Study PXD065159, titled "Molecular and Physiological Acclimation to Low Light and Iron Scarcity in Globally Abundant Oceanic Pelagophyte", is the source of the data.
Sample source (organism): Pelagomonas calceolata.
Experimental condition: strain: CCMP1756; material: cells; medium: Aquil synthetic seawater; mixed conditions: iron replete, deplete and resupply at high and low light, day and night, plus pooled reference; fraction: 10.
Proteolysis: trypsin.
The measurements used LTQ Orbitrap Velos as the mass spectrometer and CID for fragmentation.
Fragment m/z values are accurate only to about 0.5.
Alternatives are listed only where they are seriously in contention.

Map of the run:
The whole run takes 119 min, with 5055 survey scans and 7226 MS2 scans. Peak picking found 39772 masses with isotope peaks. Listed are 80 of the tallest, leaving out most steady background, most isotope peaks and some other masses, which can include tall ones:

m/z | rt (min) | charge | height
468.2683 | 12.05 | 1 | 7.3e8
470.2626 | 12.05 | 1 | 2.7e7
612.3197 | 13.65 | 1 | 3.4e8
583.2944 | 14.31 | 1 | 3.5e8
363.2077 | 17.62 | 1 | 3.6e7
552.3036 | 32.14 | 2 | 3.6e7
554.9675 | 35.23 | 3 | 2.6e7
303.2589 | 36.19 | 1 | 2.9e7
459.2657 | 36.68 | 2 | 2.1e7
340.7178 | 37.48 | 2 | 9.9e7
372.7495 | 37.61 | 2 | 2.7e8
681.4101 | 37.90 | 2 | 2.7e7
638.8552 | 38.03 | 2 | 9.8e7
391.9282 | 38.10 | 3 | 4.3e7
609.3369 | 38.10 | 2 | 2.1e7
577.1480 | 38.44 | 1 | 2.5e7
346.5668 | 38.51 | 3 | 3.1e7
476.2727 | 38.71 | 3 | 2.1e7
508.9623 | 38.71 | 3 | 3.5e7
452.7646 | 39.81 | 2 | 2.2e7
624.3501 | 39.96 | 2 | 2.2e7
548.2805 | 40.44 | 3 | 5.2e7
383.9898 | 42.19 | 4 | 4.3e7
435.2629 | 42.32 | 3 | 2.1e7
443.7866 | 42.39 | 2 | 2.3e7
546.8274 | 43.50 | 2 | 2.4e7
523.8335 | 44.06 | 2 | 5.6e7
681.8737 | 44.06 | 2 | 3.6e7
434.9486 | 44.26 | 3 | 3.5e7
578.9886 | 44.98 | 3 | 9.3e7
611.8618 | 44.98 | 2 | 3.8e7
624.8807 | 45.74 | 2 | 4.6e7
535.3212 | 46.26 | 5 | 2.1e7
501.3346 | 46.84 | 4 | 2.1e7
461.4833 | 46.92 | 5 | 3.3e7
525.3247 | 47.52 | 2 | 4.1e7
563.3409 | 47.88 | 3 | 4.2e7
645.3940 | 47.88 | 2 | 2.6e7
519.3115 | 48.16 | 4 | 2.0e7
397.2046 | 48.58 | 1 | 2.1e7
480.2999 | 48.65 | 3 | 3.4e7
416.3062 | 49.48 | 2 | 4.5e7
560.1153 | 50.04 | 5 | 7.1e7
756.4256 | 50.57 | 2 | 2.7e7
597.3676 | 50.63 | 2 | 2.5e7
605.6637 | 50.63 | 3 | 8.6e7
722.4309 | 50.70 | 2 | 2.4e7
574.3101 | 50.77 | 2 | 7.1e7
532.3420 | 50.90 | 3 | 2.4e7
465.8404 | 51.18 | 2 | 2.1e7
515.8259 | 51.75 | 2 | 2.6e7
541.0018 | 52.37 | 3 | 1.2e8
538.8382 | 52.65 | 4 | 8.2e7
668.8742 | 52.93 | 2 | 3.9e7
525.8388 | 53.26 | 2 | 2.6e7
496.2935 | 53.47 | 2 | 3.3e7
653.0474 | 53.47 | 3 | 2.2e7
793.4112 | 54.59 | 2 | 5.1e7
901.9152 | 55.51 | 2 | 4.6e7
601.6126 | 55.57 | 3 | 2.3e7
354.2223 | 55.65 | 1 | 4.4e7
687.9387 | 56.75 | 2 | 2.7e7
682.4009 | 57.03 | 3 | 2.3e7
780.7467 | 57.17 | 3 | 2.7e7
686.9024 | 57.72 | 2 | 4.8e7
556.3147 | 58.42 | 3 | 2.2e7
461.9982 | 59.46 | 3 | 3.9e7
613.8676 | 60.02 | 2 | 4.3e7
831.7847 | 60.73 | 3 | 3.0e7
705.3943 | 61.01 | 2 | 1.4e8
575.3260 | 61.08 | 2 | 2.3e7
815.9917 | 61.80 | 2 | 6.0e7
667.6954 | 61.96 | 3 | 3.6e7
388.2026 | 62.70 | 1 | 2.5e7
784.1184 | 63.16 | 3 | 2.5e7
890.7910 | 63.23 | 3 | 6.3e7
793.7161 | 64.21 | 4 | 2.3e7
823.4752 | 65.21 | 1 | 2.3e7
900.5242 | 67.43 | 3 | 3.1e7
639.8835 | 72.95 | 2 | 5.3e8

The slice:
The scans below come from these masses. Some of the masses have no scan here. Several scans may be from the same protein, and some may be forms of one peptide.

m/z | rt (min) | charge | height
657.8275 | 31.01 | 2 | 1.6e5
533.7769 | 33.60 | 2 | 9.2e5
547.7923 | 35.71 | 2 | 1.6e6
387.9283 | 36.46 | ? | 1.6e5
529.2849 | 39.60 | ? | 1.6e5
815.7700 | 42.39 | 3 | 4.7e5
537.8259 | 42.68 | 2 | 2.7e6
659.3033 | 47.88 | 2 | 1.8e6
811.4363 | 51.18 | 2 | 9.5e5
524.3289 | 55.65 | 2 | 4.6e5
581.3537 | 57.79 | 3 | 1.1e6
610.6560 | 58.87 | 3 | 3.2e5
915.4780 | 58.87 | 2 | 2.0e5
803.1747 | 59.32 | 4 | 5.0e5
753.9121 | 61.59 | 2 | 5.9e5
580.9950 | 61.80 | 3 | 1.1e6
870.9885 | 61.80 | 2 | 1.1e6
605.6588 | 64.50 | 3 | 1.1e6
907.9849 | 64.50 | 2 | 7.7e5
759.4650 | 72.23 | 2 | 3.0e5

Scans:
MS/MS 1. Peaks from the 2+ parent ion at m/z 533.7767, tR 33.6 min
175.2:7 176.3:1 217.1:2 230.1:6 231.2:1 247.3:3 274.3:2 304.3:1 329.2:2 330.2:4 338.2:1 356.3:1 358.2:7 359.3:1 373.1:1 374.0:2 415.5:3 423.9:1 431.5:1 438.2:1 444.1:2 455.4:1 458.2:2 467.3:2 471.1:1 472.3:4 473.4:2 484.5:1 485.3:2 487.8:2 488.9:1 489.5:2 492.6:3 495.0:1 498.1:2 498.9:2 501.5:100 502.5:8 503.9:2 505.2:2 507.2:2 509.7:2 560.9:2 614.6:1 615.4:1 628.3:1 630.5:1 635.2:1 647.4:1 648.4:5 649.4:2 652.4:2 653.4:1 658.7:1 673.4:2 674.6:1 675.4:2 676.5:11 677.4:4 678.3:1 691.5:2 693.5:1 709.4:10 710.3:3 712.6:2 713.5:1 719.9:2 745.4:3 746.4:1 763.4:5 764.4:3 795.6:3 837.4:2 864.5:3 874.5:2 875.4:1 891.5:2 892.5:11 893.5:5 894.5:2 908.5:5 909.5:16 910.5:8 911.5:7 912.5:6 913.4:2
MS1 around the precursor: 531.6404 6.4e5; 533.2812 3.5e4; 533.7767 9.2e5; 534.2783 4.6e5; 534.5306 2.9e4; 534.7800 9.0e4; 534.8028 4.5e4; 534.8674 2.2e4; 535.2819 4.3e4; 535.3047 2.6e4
Fragment annotation:
175.2,y1
330.2,a1
358.2,b1
359.3,b1 isotope
472.3,b3
648.4,a5
652.4,y6
653.4,y6 isotope
676.5,b5
677.4,b5 isotope
709.4,y7
710.3,y7 isotope
745.4,b6-H2O
763.4,b6
864.5,a7
874.5,b7-H2O
892.5,b7
893.5,b7 isotope
Call: [+229.1629]-QGGGFSER (moderate, 75%) / none of these (very weak, 25%)

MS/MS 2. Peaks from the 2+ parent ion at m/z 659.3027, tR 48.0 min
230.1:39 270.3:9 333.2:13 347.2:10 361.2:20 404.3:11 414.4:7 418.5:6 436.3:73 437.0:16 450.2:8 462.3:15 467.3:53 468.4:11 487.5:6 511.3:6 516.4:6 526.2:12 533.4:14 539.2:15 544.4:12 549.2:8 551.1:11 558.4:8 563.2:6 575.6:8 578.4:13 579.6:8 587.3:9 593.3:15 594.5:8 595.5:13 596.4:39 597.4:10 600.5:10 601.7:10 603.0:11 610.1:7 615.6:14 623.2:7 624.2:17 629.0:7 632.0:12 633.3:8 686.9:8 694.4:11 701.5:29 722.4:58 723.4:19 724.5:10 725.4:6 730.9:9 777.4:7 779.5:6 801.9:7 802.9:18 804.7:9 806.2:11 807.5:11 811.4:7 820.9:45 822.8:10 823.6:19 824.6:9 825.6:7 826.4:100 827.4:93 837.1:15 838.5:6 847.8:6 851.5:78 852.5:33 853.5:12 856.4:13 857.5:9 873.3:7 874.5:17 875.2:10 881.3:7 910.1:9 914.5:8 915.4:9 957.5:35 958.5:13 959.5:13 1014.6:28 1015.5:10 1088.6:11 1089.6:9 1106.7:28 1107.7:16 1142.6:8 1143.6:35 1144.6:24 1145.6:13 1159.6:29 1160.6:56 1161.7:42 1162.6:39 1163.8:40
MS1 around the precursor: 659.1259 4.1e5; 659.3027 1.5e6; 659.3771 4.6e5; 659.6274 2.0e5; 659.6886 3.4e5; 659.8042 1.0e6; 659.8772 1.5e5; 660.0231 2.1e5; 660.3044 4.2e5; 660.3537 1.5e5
Fragment annotation:
333.2,a1
361.2,b1
462.3,b2
467.3,y3
468.4,y3 isotope
578.4,y4-H2O
593.3,b3
594.5,b3 isotope
596.4,y4
597.4,y4 isotope
722.4,b4
723.4,b4 isotope
838.5,y6-H2O
851.5,b5
852.5,b5 isotope
856.4,y6
857.5,y6 isotope
957.5,y7
958.5,y7 isotope
1014.6,b6
1015.5,b6 isotope
1143.6,b7
1144.6,b7 isotope
Call: [+229.1629]-MTMEEYER (very strong, 99%)

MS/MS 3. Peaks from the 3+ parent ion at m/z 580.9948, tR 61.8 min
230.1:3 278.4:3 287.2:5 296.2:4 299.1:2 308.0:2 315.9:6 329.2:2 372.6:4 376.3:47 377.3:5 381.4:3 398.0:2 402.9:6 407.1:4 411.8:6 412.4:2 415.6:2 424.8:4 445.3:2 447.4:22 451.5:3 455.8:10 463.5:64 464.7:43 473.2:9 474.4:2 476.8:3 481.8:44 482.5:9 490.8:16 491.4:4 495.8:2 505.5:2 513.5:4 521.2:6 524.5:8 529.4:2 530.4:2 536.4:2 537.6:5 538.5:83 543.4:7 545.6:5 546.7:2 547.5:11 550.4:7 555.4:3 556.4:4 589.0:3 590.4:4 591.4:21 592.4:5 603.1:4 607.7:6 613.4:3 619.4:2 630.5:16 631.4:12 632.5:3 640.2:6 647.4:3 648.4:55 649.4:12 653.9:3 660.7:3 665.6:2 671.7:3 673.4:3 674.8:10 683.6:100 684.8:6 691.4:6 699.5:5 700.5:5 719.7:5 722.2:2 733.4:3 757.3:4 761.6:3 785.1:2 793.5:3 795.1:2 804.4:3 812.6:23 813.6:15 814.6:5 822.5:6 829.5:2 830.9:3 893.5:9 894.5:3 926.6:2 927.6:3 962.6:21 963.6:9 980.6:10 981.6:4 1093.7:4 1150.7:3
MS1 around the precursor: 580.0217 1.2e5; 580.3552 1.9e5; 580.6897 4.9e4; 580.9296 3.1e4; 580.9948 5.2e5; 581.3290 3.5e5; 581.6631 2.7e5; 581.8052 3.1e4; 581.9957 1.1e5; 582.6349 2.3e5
Fragment annotation:
329.2,b1
376.3,y1
377.3,y1 isotope
424.8,y6++
445.3,y2-H2O
447.4,b7++
463.5,y2
481.8,b8-H2O++
490.8,b8++
538.5,b9-H2O++
547.5,b9++
590.4,b4
591.4,y3
592.4,y3 isotope
648.4,y4
649.4,y4 isotope
673.4,b5-H2O
683.6,b12++
691.4,b5
761.6,y5
822.5,b6
893.5,b7
894.5,b7 isotope
962.6,b8-H2O
963.6,b8-H2O isotope
980.6,b8
981.6,b8 isotope
1093.7,b9
1150.7,b10
Call: [+229.1629]-VGGFTMASLGQSK[+229.1629] (very strong, 99%)

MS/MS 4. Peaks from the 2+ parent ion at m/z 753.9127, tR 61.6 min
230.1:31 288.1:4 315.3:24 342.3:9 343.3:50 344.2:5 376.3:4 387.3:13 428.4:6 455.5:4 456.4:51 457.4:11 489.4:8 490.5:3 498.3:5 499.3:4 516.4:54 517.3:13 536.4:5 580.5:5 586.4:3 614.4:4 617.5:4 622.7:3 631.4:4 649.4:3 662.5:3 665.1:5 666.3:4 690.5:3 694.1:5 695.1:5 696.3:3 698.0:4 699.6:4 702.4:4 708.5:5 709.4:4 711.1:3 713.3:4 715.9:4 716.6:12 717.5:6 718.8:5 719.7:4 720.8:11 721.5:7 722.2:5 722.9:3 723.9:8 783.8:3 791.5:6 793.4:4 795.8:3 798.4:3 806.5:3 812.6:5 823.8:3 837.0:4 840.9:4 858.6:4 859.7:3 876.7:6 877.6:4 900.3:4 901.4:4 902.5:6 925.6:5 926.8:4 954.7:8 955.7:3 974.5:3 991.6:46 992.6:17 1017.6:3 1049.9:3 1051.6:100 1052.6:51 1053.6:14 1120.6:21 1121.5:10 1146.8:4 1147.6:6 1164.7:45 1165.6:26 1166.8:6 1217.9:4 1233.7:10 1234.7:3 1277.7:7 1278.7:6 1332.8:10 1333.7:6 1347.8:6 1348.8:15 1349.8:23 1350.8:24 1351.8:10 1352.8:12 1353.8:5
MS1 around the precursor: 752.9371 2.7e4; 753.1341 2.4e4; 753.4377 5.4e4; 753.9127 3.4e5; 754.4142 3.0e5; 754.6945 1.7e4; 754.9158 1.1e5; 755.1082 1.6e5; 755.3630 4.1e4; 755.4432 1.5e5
Fragment annotation:
315.3,a1
343.3,b1
387.3,y3
428.4,a2
456.4,b2
457.4,b2 isotope
516.4,y4
517.3,y4 isotope
614.4,y5-NH3
631.4,y5
716.6,b4
717.5,b4 isotope
791.5,y6
858.6,b5-H2O
876.7,b5
877.6,b5 isotope
991.6,b6
992.6,b6 isotope
1051.6,y8
1052.6,y8 isotope
1120.6,b7
1121.5,b7 isotope
1147.6,y9-NH3
1164.7,y9
1165.6,y9 isotope
1233.7,b8
1234.7,b8 isotope
1332.8,b9
1333.7,b9 isotope
Call: [+229.1629]-ILPYC[+57.0215]DEIVR (very strong, 99%)

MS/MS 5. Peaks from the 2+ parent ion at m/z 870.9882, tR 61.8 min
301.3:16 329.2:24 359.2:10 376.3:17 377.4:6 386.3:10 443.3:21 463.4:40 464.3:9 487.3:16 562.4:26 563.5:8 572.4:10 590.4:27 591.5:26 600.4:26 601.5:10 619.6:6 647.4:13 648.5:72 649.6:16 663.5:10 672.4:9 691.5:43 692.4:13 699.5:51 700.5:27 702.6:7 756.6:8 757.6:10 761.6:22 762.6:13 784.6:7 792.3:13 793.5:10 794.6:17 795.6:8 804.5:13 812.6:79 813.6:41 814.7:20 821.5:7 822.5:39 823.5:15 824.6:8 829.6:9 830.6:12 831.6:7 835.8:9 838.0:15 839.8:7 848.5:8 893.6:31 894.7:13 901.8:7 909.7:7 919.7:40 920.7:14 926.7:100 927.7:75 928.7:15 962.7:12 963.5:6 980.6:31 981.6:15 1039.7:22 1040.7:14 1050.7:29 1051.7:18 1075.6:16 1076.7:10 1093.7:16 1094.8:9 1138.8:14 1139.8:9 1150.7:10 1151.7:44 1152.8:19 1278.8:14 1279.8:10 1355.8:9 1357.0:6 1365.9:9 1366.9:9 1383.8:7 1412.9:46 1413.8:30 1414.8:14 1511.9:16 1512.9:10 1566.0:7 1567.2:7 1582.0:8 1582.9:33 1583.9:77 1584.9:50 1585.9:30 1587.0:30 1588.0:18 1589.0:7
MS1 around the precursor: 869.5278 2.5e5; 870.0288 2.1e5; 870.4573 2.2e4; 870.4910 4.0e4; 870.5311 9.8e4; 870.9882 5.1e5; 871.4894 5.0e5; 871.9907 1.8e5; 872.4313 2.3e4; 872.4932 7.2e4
Same neutral mass as scan 3, at another charge and at about the same time. Shared peaks include that scan's b8, b9, b10, y1, y2, y3, y4 and y5.
Fragment annotation:
301.3,a1
329.2,b1
376.3,y1
377.4,y1 isotope
386.3,b2
443.3,b3
463.4,y2
464.3,y2 isotope
562.4,a4
572.4,b4-H2O
590.4,b4
591.5,y3
648.5,y4
649.6,y4 isotope
663.5,a5
691.5,b5
692.4,b5 isotope
761.6,y5
762.6,y5 isotope
794.6,a6
804.5,b6-H2O
822.5,b6
823.5,b6 isotope
848.5,y6
893.6,b7
894.7,b7 isotope
919.7,y7
920.7,y7 isotope
962.7,b8-H2O
963.5,b8-H2O isotope
980.6,b8
981.6,b8 isotope
1050.7,y8
1051.7,y8 isotope
1075.6,b9-H2O
1076.7,b9-H2O isotope
1093.7,b9
1094.8,b9 isotope
1150.7,b10
1151.7,y9
1152.8,y9 isotope
1278.8,b11
1279.8,b11 isotope
1355.8,y11
1357.0,y11 isotope
1365.9,b12
1366.9,b12 isotope
1412.9,y12
1413.8,y12 isotope
Call: [+229.1629]-VGGFTMASLGQSK[+229.1629] (very strong, 99%)

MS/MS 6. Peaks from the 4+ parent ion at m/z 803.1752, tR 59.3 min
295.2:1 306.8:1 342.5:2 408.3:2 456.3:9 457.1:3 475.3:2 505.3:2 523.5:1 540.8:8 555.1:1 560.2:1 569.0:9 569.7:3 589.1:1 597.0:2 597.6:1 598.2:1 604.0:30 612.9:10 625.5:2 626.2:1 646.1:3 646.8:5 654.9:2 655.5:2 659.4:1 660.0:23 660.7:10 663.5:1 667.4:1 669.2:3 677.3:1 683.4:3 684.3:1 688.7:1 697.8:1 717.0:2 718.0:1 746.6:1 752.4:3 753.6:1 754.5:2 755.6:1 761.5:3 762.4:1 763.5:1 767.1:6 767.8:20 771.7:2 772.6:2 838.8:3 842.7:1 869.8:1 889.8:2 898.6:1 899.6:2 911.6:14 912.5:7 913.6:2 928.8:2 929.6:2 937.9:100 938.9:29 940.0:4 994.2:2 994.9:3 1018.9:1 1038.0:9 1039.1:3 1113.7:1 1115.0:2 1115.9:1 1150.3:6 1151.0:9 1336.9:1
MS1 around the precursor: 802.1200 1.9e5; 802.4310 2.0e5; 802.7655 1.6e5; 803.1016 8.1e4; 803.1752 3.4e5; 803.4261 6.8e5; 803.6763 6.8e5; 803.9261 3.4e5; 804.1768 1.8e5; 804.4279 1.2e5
Fragment annotation:
456.3,b6++
505.3,y2
569.0,b8++
625.5,y15+++
660.0,b10-H2O++
683.4,b4
684.3,b4 isotope
752.4,y11++
767.8,b12++
838.8,y13++
889.8,b15++
911.6,b6
912.5,b6 isotope
937.9,y15++
994.2,y16++
1038.0,y17++
1150.3,y19++
Call: [+229.1629]-NMHALDPQSIPTTAAVEC[+57.0215]ANRVVEK[+229.1629] (very strong, 99%)

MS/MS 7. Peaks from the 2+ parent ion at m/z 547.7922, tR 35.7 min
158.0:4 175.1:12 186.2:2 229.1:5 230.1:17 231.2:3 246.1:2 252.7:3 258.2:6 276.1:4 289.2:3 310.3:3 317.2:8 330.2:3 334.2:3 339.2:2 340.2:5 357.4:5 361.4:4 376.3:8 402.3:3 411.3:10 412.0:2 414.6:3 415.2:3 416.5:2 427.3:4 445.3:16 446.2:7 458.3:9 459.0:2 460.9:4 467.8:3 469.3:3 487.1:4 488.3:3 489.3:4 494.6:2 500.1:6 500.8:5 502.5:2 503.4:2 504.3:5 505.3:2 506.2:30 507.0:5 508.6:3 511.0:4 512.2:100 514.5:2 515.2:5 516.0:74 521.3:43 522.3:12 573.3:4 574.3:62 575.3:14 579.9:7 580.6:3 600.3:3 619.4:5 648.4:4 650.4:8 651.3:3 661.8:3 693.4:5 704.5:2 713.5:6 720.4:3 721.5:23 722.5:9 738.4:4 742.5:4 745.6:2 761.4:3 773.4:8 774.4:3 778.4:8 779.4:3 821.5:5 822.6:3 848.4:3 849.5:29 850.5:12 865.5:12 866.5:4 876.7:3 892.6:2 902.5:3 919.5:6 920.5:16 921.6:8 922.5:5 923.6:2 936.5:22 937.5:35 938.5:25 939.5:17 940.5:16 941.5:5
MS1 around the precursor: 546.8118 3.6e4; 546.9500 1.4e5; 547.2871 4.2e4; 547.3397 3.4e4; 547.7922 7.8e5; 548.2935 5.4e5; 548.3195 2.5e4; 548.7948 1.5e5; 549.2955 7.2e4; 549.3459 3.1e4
Fragment annotation:
175.1,y1
246.1,y2
317.2,b1
427.3,b2-H2O
445.3,b2
446.2,b2 isotope
521.3,y4
522.3,y4 isotope
574.3,b3
575.3,b3 isotope
650.4,y5
651.3,y5 isotope
704.5,b4-NH3
721.5,b4
722.5,b4 isotope
761.4,y6-NH3
778.4,y6
779.4,y6 isotope
849.5,b5
850.5,b5 isotope
902.5,b6-H2O
920.5,b6
921.6,b6 isotope
Call: [+229.1629]-SQEFQAR (very strong, 99%)

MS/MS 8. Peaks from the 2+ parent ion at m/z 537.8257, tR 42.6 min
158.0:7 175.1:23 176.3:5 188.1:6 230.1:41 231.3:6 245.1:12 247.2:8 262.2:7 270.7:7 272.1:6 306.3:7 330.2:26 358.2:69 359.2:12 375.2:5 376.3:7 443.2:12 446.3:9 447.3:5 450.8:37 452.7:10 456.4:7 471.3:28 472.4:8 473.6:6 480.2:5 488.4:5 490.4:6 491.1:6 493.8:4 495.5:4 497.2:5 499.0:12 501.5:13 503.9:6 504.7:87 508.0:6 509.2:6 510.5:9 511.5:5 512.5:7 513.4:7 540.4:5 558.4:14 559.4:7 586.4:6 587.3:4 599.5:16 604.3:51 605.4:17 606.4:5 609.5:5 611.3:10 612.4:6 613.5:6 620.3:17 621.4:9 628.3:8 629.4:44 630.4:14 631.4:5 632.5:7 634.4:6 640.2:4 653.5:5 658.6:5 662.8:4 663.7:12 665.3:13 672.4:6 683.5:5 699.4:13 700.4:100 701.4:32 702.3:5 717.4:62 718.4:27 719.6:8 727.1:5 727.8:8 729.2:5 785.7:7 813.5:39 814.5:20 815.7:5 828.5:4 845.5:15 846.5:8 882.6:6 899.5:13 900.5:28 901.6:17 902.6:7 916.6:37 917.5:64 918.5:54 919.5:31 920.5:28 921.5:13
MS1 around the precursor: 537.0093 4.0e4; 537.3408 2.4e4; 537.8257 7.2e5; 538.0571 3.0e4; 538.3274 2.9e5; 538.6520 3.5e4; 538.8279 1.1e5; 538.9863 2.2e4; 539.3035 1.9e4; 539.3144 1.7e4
Fragment annotation:
175.1,y1
245.1,y2-NH3
262.2,y2
330.2,a1
358.2,b1
375.2,y3
443.2,a2
446.3,y4
471.3,b2
472.4,b2 isotope
540.4,b3-H2O
558.4,b3
559.4,b3 isotope
604.3,y6
605.4,y6 isotope
611.3,b4-H2O
629.4,b4
630.4,b4 isotope
672.4,a5
699.4,y7-H2O
700.4,b5
701.4,b5 isotope
717.4,y7
718.4,y7 isotope
813.5,b6
814.5,b6 isotope
882.6,b7-H2O
900.5,b7
901.6,b7 isotope
Call: [+229.1629]-QISAAISR (very strong, 99%)

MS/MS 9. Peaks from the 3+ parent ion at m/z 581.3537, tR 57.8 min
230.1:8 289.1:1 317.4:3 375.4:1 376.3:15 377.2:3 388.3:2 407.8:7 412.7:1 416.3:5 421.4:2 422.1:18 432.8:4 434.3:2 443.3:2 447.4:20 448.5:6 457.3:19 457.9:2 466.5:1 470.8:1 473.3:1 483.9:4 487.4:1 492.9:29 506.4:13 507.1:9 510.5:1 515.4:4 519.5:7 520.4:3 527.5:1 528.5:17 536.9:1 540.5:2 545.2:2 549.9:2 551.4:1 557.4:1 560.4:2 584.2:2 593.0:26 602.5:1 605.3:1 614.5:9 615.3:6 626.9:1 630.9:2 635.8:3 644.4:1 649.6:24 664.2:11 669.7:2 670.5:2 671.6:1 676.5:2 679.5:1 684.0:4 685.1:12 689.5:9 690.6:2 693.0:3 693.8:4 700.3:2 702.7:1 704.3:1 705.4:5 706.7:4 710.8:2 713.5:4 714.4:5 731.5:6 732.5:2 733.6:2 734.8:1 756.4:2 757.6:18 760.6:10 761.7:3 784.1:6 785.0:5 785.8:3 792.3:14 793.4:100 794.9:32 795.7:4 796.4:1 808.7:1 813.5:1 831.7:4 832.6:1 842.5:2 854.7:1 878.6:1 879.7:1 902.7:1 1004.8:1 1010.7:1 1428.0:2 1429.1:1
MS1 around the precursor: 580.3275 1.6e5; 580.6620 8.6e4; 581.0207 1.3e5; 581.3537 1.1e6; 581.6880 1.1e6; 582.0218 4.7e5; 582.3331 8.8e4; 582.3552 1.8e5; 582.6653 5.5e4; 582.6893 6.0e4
Fragment annotation:
376.3,y1
377.2,y1 isotope
416.3,b2
432.8,y3++
506.4,y4++
515.4,b3
614.5,y6++
664.2,y7++
684.0,b8++
731.5,b5
732.5,b5 isotope
Call: [+229.1629]-SVVSEFMK[+229.1629]K[+229.1629] (strong, 90%)

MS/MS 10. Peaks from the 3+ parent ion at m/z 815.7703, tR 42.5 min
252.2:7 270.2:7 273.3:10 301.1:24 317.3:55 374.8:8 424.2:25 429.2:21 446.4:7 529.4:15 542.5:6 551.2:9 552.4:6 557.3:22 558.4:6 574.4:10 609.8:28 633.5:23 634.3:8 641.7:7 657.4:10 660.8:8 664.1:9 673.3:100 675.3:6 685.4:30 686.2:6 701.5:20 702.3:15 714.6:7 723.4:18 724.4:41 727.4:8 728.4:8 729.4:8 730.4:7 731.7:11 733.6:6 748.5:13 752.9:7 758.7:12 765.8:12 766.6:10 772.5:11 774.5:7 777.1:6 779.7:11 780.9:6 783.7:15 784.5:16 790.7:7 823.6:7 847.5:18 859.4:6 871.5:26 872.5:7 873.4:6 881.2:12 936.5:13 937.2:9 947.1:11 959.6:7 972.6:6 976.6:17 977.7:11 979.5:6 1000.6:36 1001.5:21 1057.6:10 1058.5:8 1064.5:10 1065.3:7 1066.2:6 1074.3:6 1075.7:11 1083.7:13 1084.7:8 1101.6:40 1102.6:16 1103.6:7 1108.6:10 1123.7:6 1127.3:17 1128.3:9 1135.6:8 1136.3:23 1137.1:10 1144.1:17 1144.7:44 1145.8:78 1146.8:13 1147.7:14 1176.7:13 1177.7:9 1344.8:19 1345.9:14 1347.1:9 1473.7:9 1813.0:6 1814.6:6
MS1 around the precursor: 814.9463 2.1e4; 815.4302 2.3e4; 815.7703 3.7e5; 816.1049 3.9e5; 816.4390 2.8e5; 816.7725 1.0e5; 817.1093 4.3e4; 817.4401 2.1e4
Fragment annotation:
301.1,b1
317.3,y3++
374.8,y4++
429.2,b2
557.3,b3
558.4,b3 isotope
633.5,y3
634.3,y3 isotope
657.4,a4
664.1,y10-H2O++
673.3,y10++ or y16+++
685.4,b4
686.2,b4 isotope
714.6,y11-H2O++
723.4,y11++
748.5,y4
772.5,a5
823.6,y13++
847.5,y5
871.5,b6
872.5,b6 isotope
881.2,y14++
959.6,y6-NH3
972.6,a7
976.6,y6
977.7,y6 isotope
1000.6,b7
1001.5,b7 isotope
1057.6,y7-H2O
1058.5,y7-H2O isotope
1075.7,y7
1101.6,b8
1102.6,b8 isotope
1127.3,b17-H2O++
1136.3,b17++
1176.7,y8
1177.7,y8 isotope
1344.8,y10
1345.9,y10 isotope
1813.0,b15
Call: [+229.1629]-AQQQDAETPATVEVDK[+229.1629]TR (very strong, 99%)

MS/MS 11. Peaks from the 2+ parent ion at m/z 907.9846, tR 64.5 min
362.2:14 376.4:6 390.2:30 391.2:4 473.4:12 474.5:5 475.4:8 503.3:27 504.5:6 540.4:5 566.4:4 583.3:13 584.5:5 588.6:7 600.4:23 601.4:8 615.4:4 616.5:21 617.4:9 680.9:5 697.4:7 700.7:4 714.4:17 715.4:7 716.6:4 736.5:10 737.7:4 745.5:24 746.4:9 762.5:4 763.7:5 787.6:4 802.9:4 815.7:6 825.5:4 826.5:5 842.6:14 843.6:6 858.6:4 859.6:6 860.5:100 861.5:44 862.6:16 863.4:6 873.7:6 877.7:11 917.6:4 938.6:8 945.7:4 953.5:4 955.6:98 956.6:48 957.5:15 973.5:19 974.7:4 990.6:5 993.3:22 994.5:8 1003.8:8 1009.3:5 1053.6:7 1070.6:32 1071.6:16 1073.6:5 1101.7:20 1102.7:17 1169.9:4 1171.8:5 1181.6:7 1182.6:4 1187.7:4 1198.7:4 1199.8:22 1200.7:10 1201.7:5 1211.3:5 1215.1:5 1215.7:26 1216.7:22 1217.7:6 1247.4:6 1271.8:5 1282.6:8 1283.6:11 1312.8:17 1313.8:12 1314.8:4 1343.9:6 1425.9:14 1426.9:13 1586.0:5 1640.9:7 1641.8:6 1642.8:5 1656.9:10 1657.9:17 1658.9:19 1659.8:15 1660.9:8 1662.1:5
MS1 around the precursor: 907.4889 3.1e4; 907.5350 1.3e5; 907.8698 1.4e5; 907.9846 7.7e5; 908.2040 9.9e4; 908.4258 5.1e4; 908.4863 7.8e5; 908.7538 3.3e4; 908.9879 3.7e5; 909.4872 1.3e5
Fragment annotation:
362.2,a1
390.2,b1
391.2,b1 isotope
475.4,a2
503.3,y4 or b2
583.3,y5-NH3
584.5,y5-NH3 isotope
600.4,y5 or y10++
616.5,b3
617.4,b3 isotope
697.4,y6-NH3
714.4,y6
715.4,y6 isotope
745.5,b4
746.4,b4 isotope
825.5,y7-NH3
842.6,y7
843.6,y7 isotope
860.5,b5
861.5,b5 isotope
938.6,y8-NH3
955.6,y8
956.6,y8 isotope
973.5,b6
1053.6,y9-NH3
1070.6,y9
1071.6,y9 isotope
1073.6,a7
1101.7,b7
1102.7,b7 isotope
1181.6,y10-H2O
1187.7,a8
1198.7,b8-NH3
1199.8,y10
1200.7,y10 isotope
1215.7,b8
1216.7,b8 isotope
1312.8,y11 or b9
1425.9,y12
1426.9,y12 isotope
1640.9,b12
1641.8,b12 isotope
Call: [+229.1629]-C[+57.0215]LLEDLQNPTLNR (very strong, 99%)

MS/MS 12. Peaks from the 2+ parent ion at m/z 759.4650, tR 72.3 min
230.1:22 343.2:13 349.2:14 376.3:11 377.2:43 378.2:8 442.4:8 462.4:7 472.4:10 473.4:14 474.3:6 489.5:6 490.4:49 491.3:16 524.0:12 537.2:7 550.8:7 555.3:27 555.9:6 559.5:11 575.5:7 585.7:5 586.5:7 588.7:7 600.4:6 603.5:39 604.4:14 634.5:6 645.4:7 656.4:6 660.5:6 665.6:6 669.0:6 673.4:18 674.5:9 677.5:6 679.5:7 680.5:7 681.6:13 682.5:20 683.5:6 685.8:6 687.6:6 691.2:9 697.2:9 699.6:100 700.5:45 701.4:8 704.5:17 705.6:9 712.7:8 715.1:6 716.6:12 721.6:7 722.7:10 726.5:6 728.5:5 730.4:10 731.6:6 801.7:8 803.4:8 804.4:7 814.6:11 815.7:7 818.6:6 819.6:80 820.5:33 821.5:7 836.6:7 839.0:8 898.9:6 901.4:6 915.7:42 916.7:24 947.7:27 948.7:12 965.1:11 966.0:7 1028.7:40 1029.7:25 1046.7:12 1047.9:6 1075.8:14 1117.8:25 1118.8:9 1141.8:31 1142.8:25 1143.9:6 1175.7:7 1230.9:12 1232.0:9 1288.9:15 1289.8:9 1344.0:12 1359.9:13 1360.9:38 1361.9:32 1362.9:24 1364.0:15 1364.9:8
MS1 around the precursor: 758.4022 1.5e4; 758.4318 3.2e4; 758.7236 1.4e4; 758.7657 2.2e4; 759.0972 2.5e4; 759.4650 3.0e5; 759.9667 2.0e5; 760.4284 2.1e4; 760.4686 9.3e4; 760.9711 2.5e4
Fragment annotation:
349.2,a1
377.2,b1
378.2,b1 isotope
462.4,a2
472.4,b2-H2O or y4
490.4,b2
491.3,b2 isotope
575.5,a3
586.5,b3-NH3
603.5,b3
604.4,b3 isotope
681.6,y6-H2O
682.5,y6-NH3
683.5,y6-NH3 isotope
699.6,y6
700.5,y6 isotope
704.5,b4
705.6,b4 isotope
801.7,b5-H2O
814.6,y7
815.7,y7 isotope
819.6,b5
820.5,b5 isotope
915.7,y8
916.7,y8 isotope
947.7,b6
948.7,b6 isotope
1028.7,y9
1029.7,y9 isotope
1046.7,b7
1047.9,b7 isotope
1117.8,b8
1118.8,b8 isotope
1141.8,y10
1142.8,y10 isotope
1230.9,b9
1232.0,b9 isotope
1344.0,b10
Call: [+229.1629]-FLLTDQVALLR (very strong, 99%)

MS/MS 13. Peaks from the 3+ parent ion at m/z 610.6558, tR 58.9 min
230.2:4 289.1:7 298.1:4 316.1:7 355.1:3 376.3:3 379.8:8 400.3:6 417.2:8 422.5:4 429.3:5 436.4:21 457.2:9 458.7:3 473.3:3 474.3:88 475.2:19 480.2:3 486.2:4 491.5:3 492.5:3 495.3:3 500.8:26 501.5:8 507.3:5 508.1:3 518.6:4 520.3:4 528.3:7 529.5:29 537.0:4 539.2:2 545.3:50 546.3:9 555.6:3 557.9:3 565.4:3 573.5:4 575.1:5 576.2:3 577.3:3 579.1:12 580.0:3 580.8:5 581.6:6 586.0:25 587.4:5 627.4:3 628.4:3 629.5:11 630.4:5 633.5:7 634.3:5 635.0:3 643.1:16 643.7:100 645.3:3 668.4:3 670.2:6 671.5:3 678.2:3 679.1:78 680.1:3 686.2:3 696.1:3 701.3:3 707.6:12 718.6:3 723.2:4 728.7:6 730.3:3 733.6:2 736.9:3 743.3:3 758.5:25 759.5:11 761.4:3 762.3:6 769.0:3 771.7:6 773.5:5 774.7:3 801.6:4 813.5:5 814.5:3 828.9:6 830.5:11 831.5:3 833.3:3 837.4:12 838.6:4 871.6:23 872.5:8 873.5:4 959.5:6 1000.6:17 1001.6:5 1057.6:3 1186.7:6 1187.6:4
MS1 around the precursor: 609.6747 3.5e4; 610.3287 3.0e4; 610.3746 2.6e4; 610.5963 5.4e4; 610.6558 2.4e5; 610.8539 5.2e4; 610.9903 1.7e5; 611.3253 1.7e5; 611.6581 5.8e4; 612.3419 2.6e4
Fragment annotation:
289.1,y2
379.8,b5++
417.2,y3
436.4,b6++
457.2,y4-NH3
474.3,y4
475.2,y4 isotope
500.8,b7++
501.5,b3
529.5,b8++
545.3,y5
546.3,y5 isotope
627.4,y6-NH3
629.5,b4
630.4,b4 isotope
643.7,b10++
679.1,b11++
707.6,b12++
758.5,b5
759.5,b5 isotope
773.5,y7
830.5,y8
831.5,y8 isotope
871.6,b6
872.5,b6 isotope
959.5,y9
1000.6,b7
1001.6,b7 isotope
1057.6,b8
1186.7,b9
1187.6,b9 isotope
Call: [+229.1629]-GLTQEIEGEVAGQNR (very strong, 99%)

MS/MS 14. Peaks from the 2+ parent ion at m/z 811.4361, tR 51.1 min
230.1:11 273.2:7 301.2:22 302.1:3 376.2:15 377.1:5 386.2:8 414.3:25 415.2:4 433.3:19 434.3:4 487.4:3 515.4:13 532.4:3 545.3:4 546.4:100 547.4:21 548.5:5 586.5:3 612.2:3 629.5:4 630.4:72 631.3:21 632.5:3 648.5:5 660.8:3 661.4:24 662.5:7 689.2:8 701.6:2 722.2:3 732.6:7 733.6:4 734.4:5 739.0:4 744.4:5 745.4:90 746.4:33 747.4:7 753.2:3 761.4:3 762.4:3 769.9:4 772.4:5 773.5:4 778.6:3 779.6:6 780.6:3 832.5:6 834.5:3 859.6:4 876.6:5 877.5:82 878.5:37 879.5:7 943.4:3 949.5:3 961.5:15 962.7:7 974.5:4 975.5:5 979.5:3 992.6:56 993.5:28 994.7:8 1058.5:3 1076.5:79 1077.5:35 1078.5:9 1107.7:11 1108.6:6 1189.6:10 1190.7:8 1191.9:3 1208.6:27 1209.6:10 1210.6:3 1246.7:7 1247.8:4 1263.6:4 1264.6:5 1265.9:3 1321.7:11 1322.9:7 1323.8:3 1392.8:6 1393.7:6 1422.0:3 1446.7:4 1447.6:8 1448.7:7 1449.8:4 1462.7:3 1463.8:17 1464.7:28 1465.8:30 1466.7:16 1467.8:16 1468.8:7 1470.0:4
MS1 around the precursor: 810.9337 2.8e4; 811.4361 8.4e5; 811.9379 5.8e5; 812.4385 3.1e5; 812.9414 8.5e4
Fragment annotation:
273.2,a1
301.2,b1
376.2,y1
377.1,y1 isotope
386.2,a2
414.3,b2
433.3,y2
434.3,y2 isotope
487.4,a3
515.4,b3
546.4,y3
547.4,y3 isotope
630.4,b4
631.3,b4 isotope
661.4,y4
662.5,y4 isotope
745.4,b5
746.4,b5 isotope
772.4,y5-H2O
832.5,b6
877.5,y6
878.5,y6 isotope
943.4,b7-H2O
961.5,b7
974.5,y7-H2O
975.5,y7-NH3
992.6,y7
993.5,y7 isotope
1058.5,b8-H2O
1076.5,b8
1077.5,b8 isotope
1107.7,y8
1108.6,y8 isotope
1189.6,b9
1190.7,b9 isotope
1208.6,y9
1209.6,y9 isotope
1246.7,b10
1247.8,b10 isotope
1321.7,y10
1322.9,y10 isotope
Call: [+229.1629]-ALTDDSEDLGK[+229.1629] (very strong, 99%)

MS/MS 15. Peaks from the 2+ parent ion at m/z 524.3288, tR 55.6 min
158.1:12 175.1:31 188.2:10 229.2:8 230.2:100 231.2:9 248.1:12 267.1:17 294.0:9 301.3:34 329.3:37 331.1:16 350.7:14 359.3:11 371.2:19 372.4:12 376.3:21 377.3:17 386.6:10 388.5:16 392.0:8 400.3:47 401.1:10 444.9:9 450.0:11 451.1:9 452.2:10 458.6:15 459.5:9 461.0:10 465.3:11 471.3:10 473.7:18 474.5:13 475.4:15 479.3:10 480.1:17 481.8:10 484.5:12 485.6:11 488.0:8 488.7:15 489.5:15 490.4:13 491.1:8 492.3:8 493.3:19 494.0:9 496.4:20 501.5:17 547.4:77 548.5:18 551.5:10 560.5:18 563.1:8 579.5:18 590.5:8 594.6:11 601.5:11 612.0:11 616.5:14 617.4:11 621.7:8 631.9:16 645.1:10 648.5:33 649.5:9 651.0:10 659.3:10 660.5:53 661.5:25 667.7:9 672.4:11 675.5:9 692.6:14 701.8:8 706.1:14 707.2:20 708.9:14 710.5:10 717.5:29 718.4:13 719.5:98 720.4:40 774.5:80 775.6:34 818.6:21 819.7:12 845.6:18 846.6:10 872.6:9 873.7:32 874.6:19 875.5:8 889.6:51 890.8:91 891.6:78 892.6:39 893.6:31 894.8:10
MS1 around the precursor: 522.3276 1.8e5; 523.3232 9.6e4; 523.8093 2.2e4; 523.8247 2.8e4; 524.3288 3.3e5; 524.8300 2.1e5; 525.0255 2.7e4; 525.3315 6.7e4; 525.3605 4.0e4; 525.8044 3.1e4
Fragment annotation:
175.1,y1
301.3,a1
329.3,b1
371.2,y4-NH3
400.3,b2
401.1,b2 isotope
547.4,b3
548.5,b3 isotope
648.5,y6
649.5,y6 isotope
660.5,b4
661.5,b4 isotope
717.5,b5
718.4,b5 isotope
719.5,y7
720.4,y7 isotope
774.5,b6
775.6,b6 isotope
873.7,b7
874.6,b7 isotope
Call: [+229.1629]-VAFIGGVR (very strong, 99%)

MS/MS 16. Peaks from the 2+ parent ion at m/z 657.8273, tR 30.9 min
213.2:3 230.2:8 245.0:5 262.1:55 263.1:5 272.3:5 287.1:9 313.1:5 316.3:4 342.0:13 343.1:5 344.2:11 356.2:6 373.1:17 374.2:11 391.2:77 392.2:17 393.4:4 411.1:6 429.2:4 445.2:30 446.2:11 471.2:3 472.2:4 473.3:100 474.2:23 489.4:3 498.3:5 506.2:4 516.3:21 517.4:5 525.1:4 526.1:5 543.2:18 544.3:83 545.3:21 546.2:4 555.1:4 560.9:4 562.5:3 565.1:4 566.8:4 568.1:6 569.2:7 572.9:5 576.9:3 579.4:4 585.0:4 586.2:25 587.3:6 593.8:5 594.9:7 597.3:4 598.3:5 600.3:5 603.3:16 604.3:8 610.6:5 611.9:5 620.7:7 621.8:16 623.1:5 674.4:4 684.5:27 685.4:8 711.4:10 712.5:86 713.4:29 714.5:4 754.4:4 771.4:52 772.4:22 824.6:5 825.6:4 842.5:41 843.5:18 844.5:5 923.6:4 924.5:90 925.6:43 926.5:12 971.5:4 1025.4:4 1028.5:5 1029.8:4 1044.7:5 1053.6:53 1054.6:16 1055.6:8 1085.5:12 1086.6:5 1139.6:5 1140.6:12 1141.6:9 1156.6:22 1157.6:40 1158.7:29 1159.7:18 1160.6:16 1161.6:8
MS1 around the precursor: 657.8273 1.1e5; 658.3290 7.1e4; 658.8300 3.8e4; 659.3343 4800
Fragment annotation:
262.1,y2
316.3,a2
344.2,b2
373.1,y3-H2O
391.2,y3
392.2,y3 isotope
445.2,a3
473.3,b3
474.2,b3 isotope
506.2,y4
516.3,a4
544.3,b4
545.3,b4 isotope
603.3,y5
604.3,y5 isotope
674.4,y6
712.5,b6
713.4,b6 isotope
754.4,y7-NH3
771.4,y7
772.4,y7 isotope
842.5,y8
843.5,y8 isotope
924.5,b8
925.6,b8 isotope
971.5,y9
1028.5,y10
1053.6,b9
1054.6,b9 isotope
1140.6,b10
1141.6,b10 isotope
Call: [+229.1629]-GGEAPAPDESR (very strong, 99%)

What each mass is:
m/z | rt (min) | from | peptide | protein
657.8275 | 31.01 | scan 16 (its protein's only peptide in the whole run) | [+229.1629]-GGEAPAPDESR | SPX domain-containing protein (A0A7S4ED98) (rests on one peptide)
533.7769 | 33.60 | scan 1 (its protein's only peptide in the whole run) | [+229.1629]-QGGGFSER (uncertain) | U-box domain-containing protein (A0A7S4EAC4), if the peptide is right (rests on one peptide)
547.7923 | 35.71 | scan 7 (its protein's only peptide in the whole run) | [+229.1629]-SQEFQAR | Uncharacterized protein (A0A8J2T102) (rests on one peptide)
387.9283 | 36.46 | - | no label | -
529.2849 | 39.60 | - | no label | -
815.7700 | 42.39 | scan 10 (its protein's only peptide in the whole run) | [+229.1629]-AQQQDAETPATVEVDK[+229.1629]TR | Uncharacterized protein (A0A7S3ZXD8) (rests on one peptide)
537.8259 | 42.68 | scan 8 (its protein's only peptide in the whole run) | [+229.1629]-QISAAISR | acetylglutamate kinase (A0A8J2S7C4) (rests on one peptide)
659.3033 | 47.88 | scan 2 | [+229.1629]-MTMEEYER | magnesium chelatase (A0A7S3ZNS4)
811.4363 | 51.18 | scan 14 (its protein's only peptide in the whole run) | [+229.1629]-ALTDDSEDLGK[+229.1629] | Ubiquinone biosynthesis protein (A0A8J2S725) (rests on one peptide)
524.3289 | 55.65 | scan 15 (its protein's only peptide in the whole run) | [+229.1629]-VAFIGGVR | FYVE-type domain-containing protein (A0A8J2SYQ8) (rests on one peptide)
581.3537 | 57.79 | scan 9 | [+229.1629]-SVVSEFMK[+229.1629]K[+229.1629] | magnesium chelatase (A0A7S3ZNS4)
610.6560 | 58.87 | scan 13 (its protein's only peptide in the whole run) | [+229.1629]-GLTQEIEGEVAGQNR | t-SNARE coiled-coil homology domain-containing protein (A0A8J2SKG6) (rests on one peptide)
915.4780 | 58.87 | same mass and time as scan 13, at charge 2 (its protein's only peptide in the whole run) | [+229.1629]-GLTQEIEGEVAGQNR | t-SNARE coiled-coil homology domain-containing protein (A0A8J2SKG6) (rests on one peptide)
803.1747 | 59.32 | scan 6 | [+229.1629]-NMHALDPQSIPTTAAVEC[+57.0215]ANRVVEK[+229.1629] | magnesium chelatase (A0A7S3ZNS4)
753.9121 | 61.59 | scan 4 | [+229.1629]-ILPYC[+57.0215]DEIVR | Importin N-terminal domain-containing protein (A0A7S3ZP83)
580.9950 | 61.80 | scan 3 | [+229.1629]-VGGFTMASLGQSK[+229.1629] | magnesium chelatase (A0A7S3ZNS4)
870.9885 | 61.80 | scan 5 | [+229.1629]-VGGFTMASLGQSK[+229.1629] | magnesium chelatase (A0A7S3ZNS4)
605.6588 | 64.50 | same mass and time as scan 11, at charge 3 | [+229.1629]-C[+57.0215]LLEDLQNPTLNR | Importin N-terminal domain-containing protein (A0A7S3ZP83)
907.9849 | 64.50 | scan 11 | [+229.1629]-C[+57.0215]LLEDLQNPTLNR | Importin N-terminal domain-containing protein (A0A7S3ZP83)
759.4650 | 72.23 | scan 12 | [+229.1629]-FLLTDQVALLR | UBX domain-containing protein (A0A8J2S327)

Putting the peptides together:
- Scans 2, 3, 5, 6 and 9: 4 peptides of magnesium chelatase (PCAL00307_LOCUS4578, A0A7S3ZNS4). These scans cover residues 189-210, 591-598 and 1011-1035 of its 1402 residues.
- Scans 4 and 11: 2 peptides of Importin N-terminal domain-containing protein (PCAL00307_LOCUS4520, A0A7S3ZP83). These scans cover residues 691-713 of its 875 residues.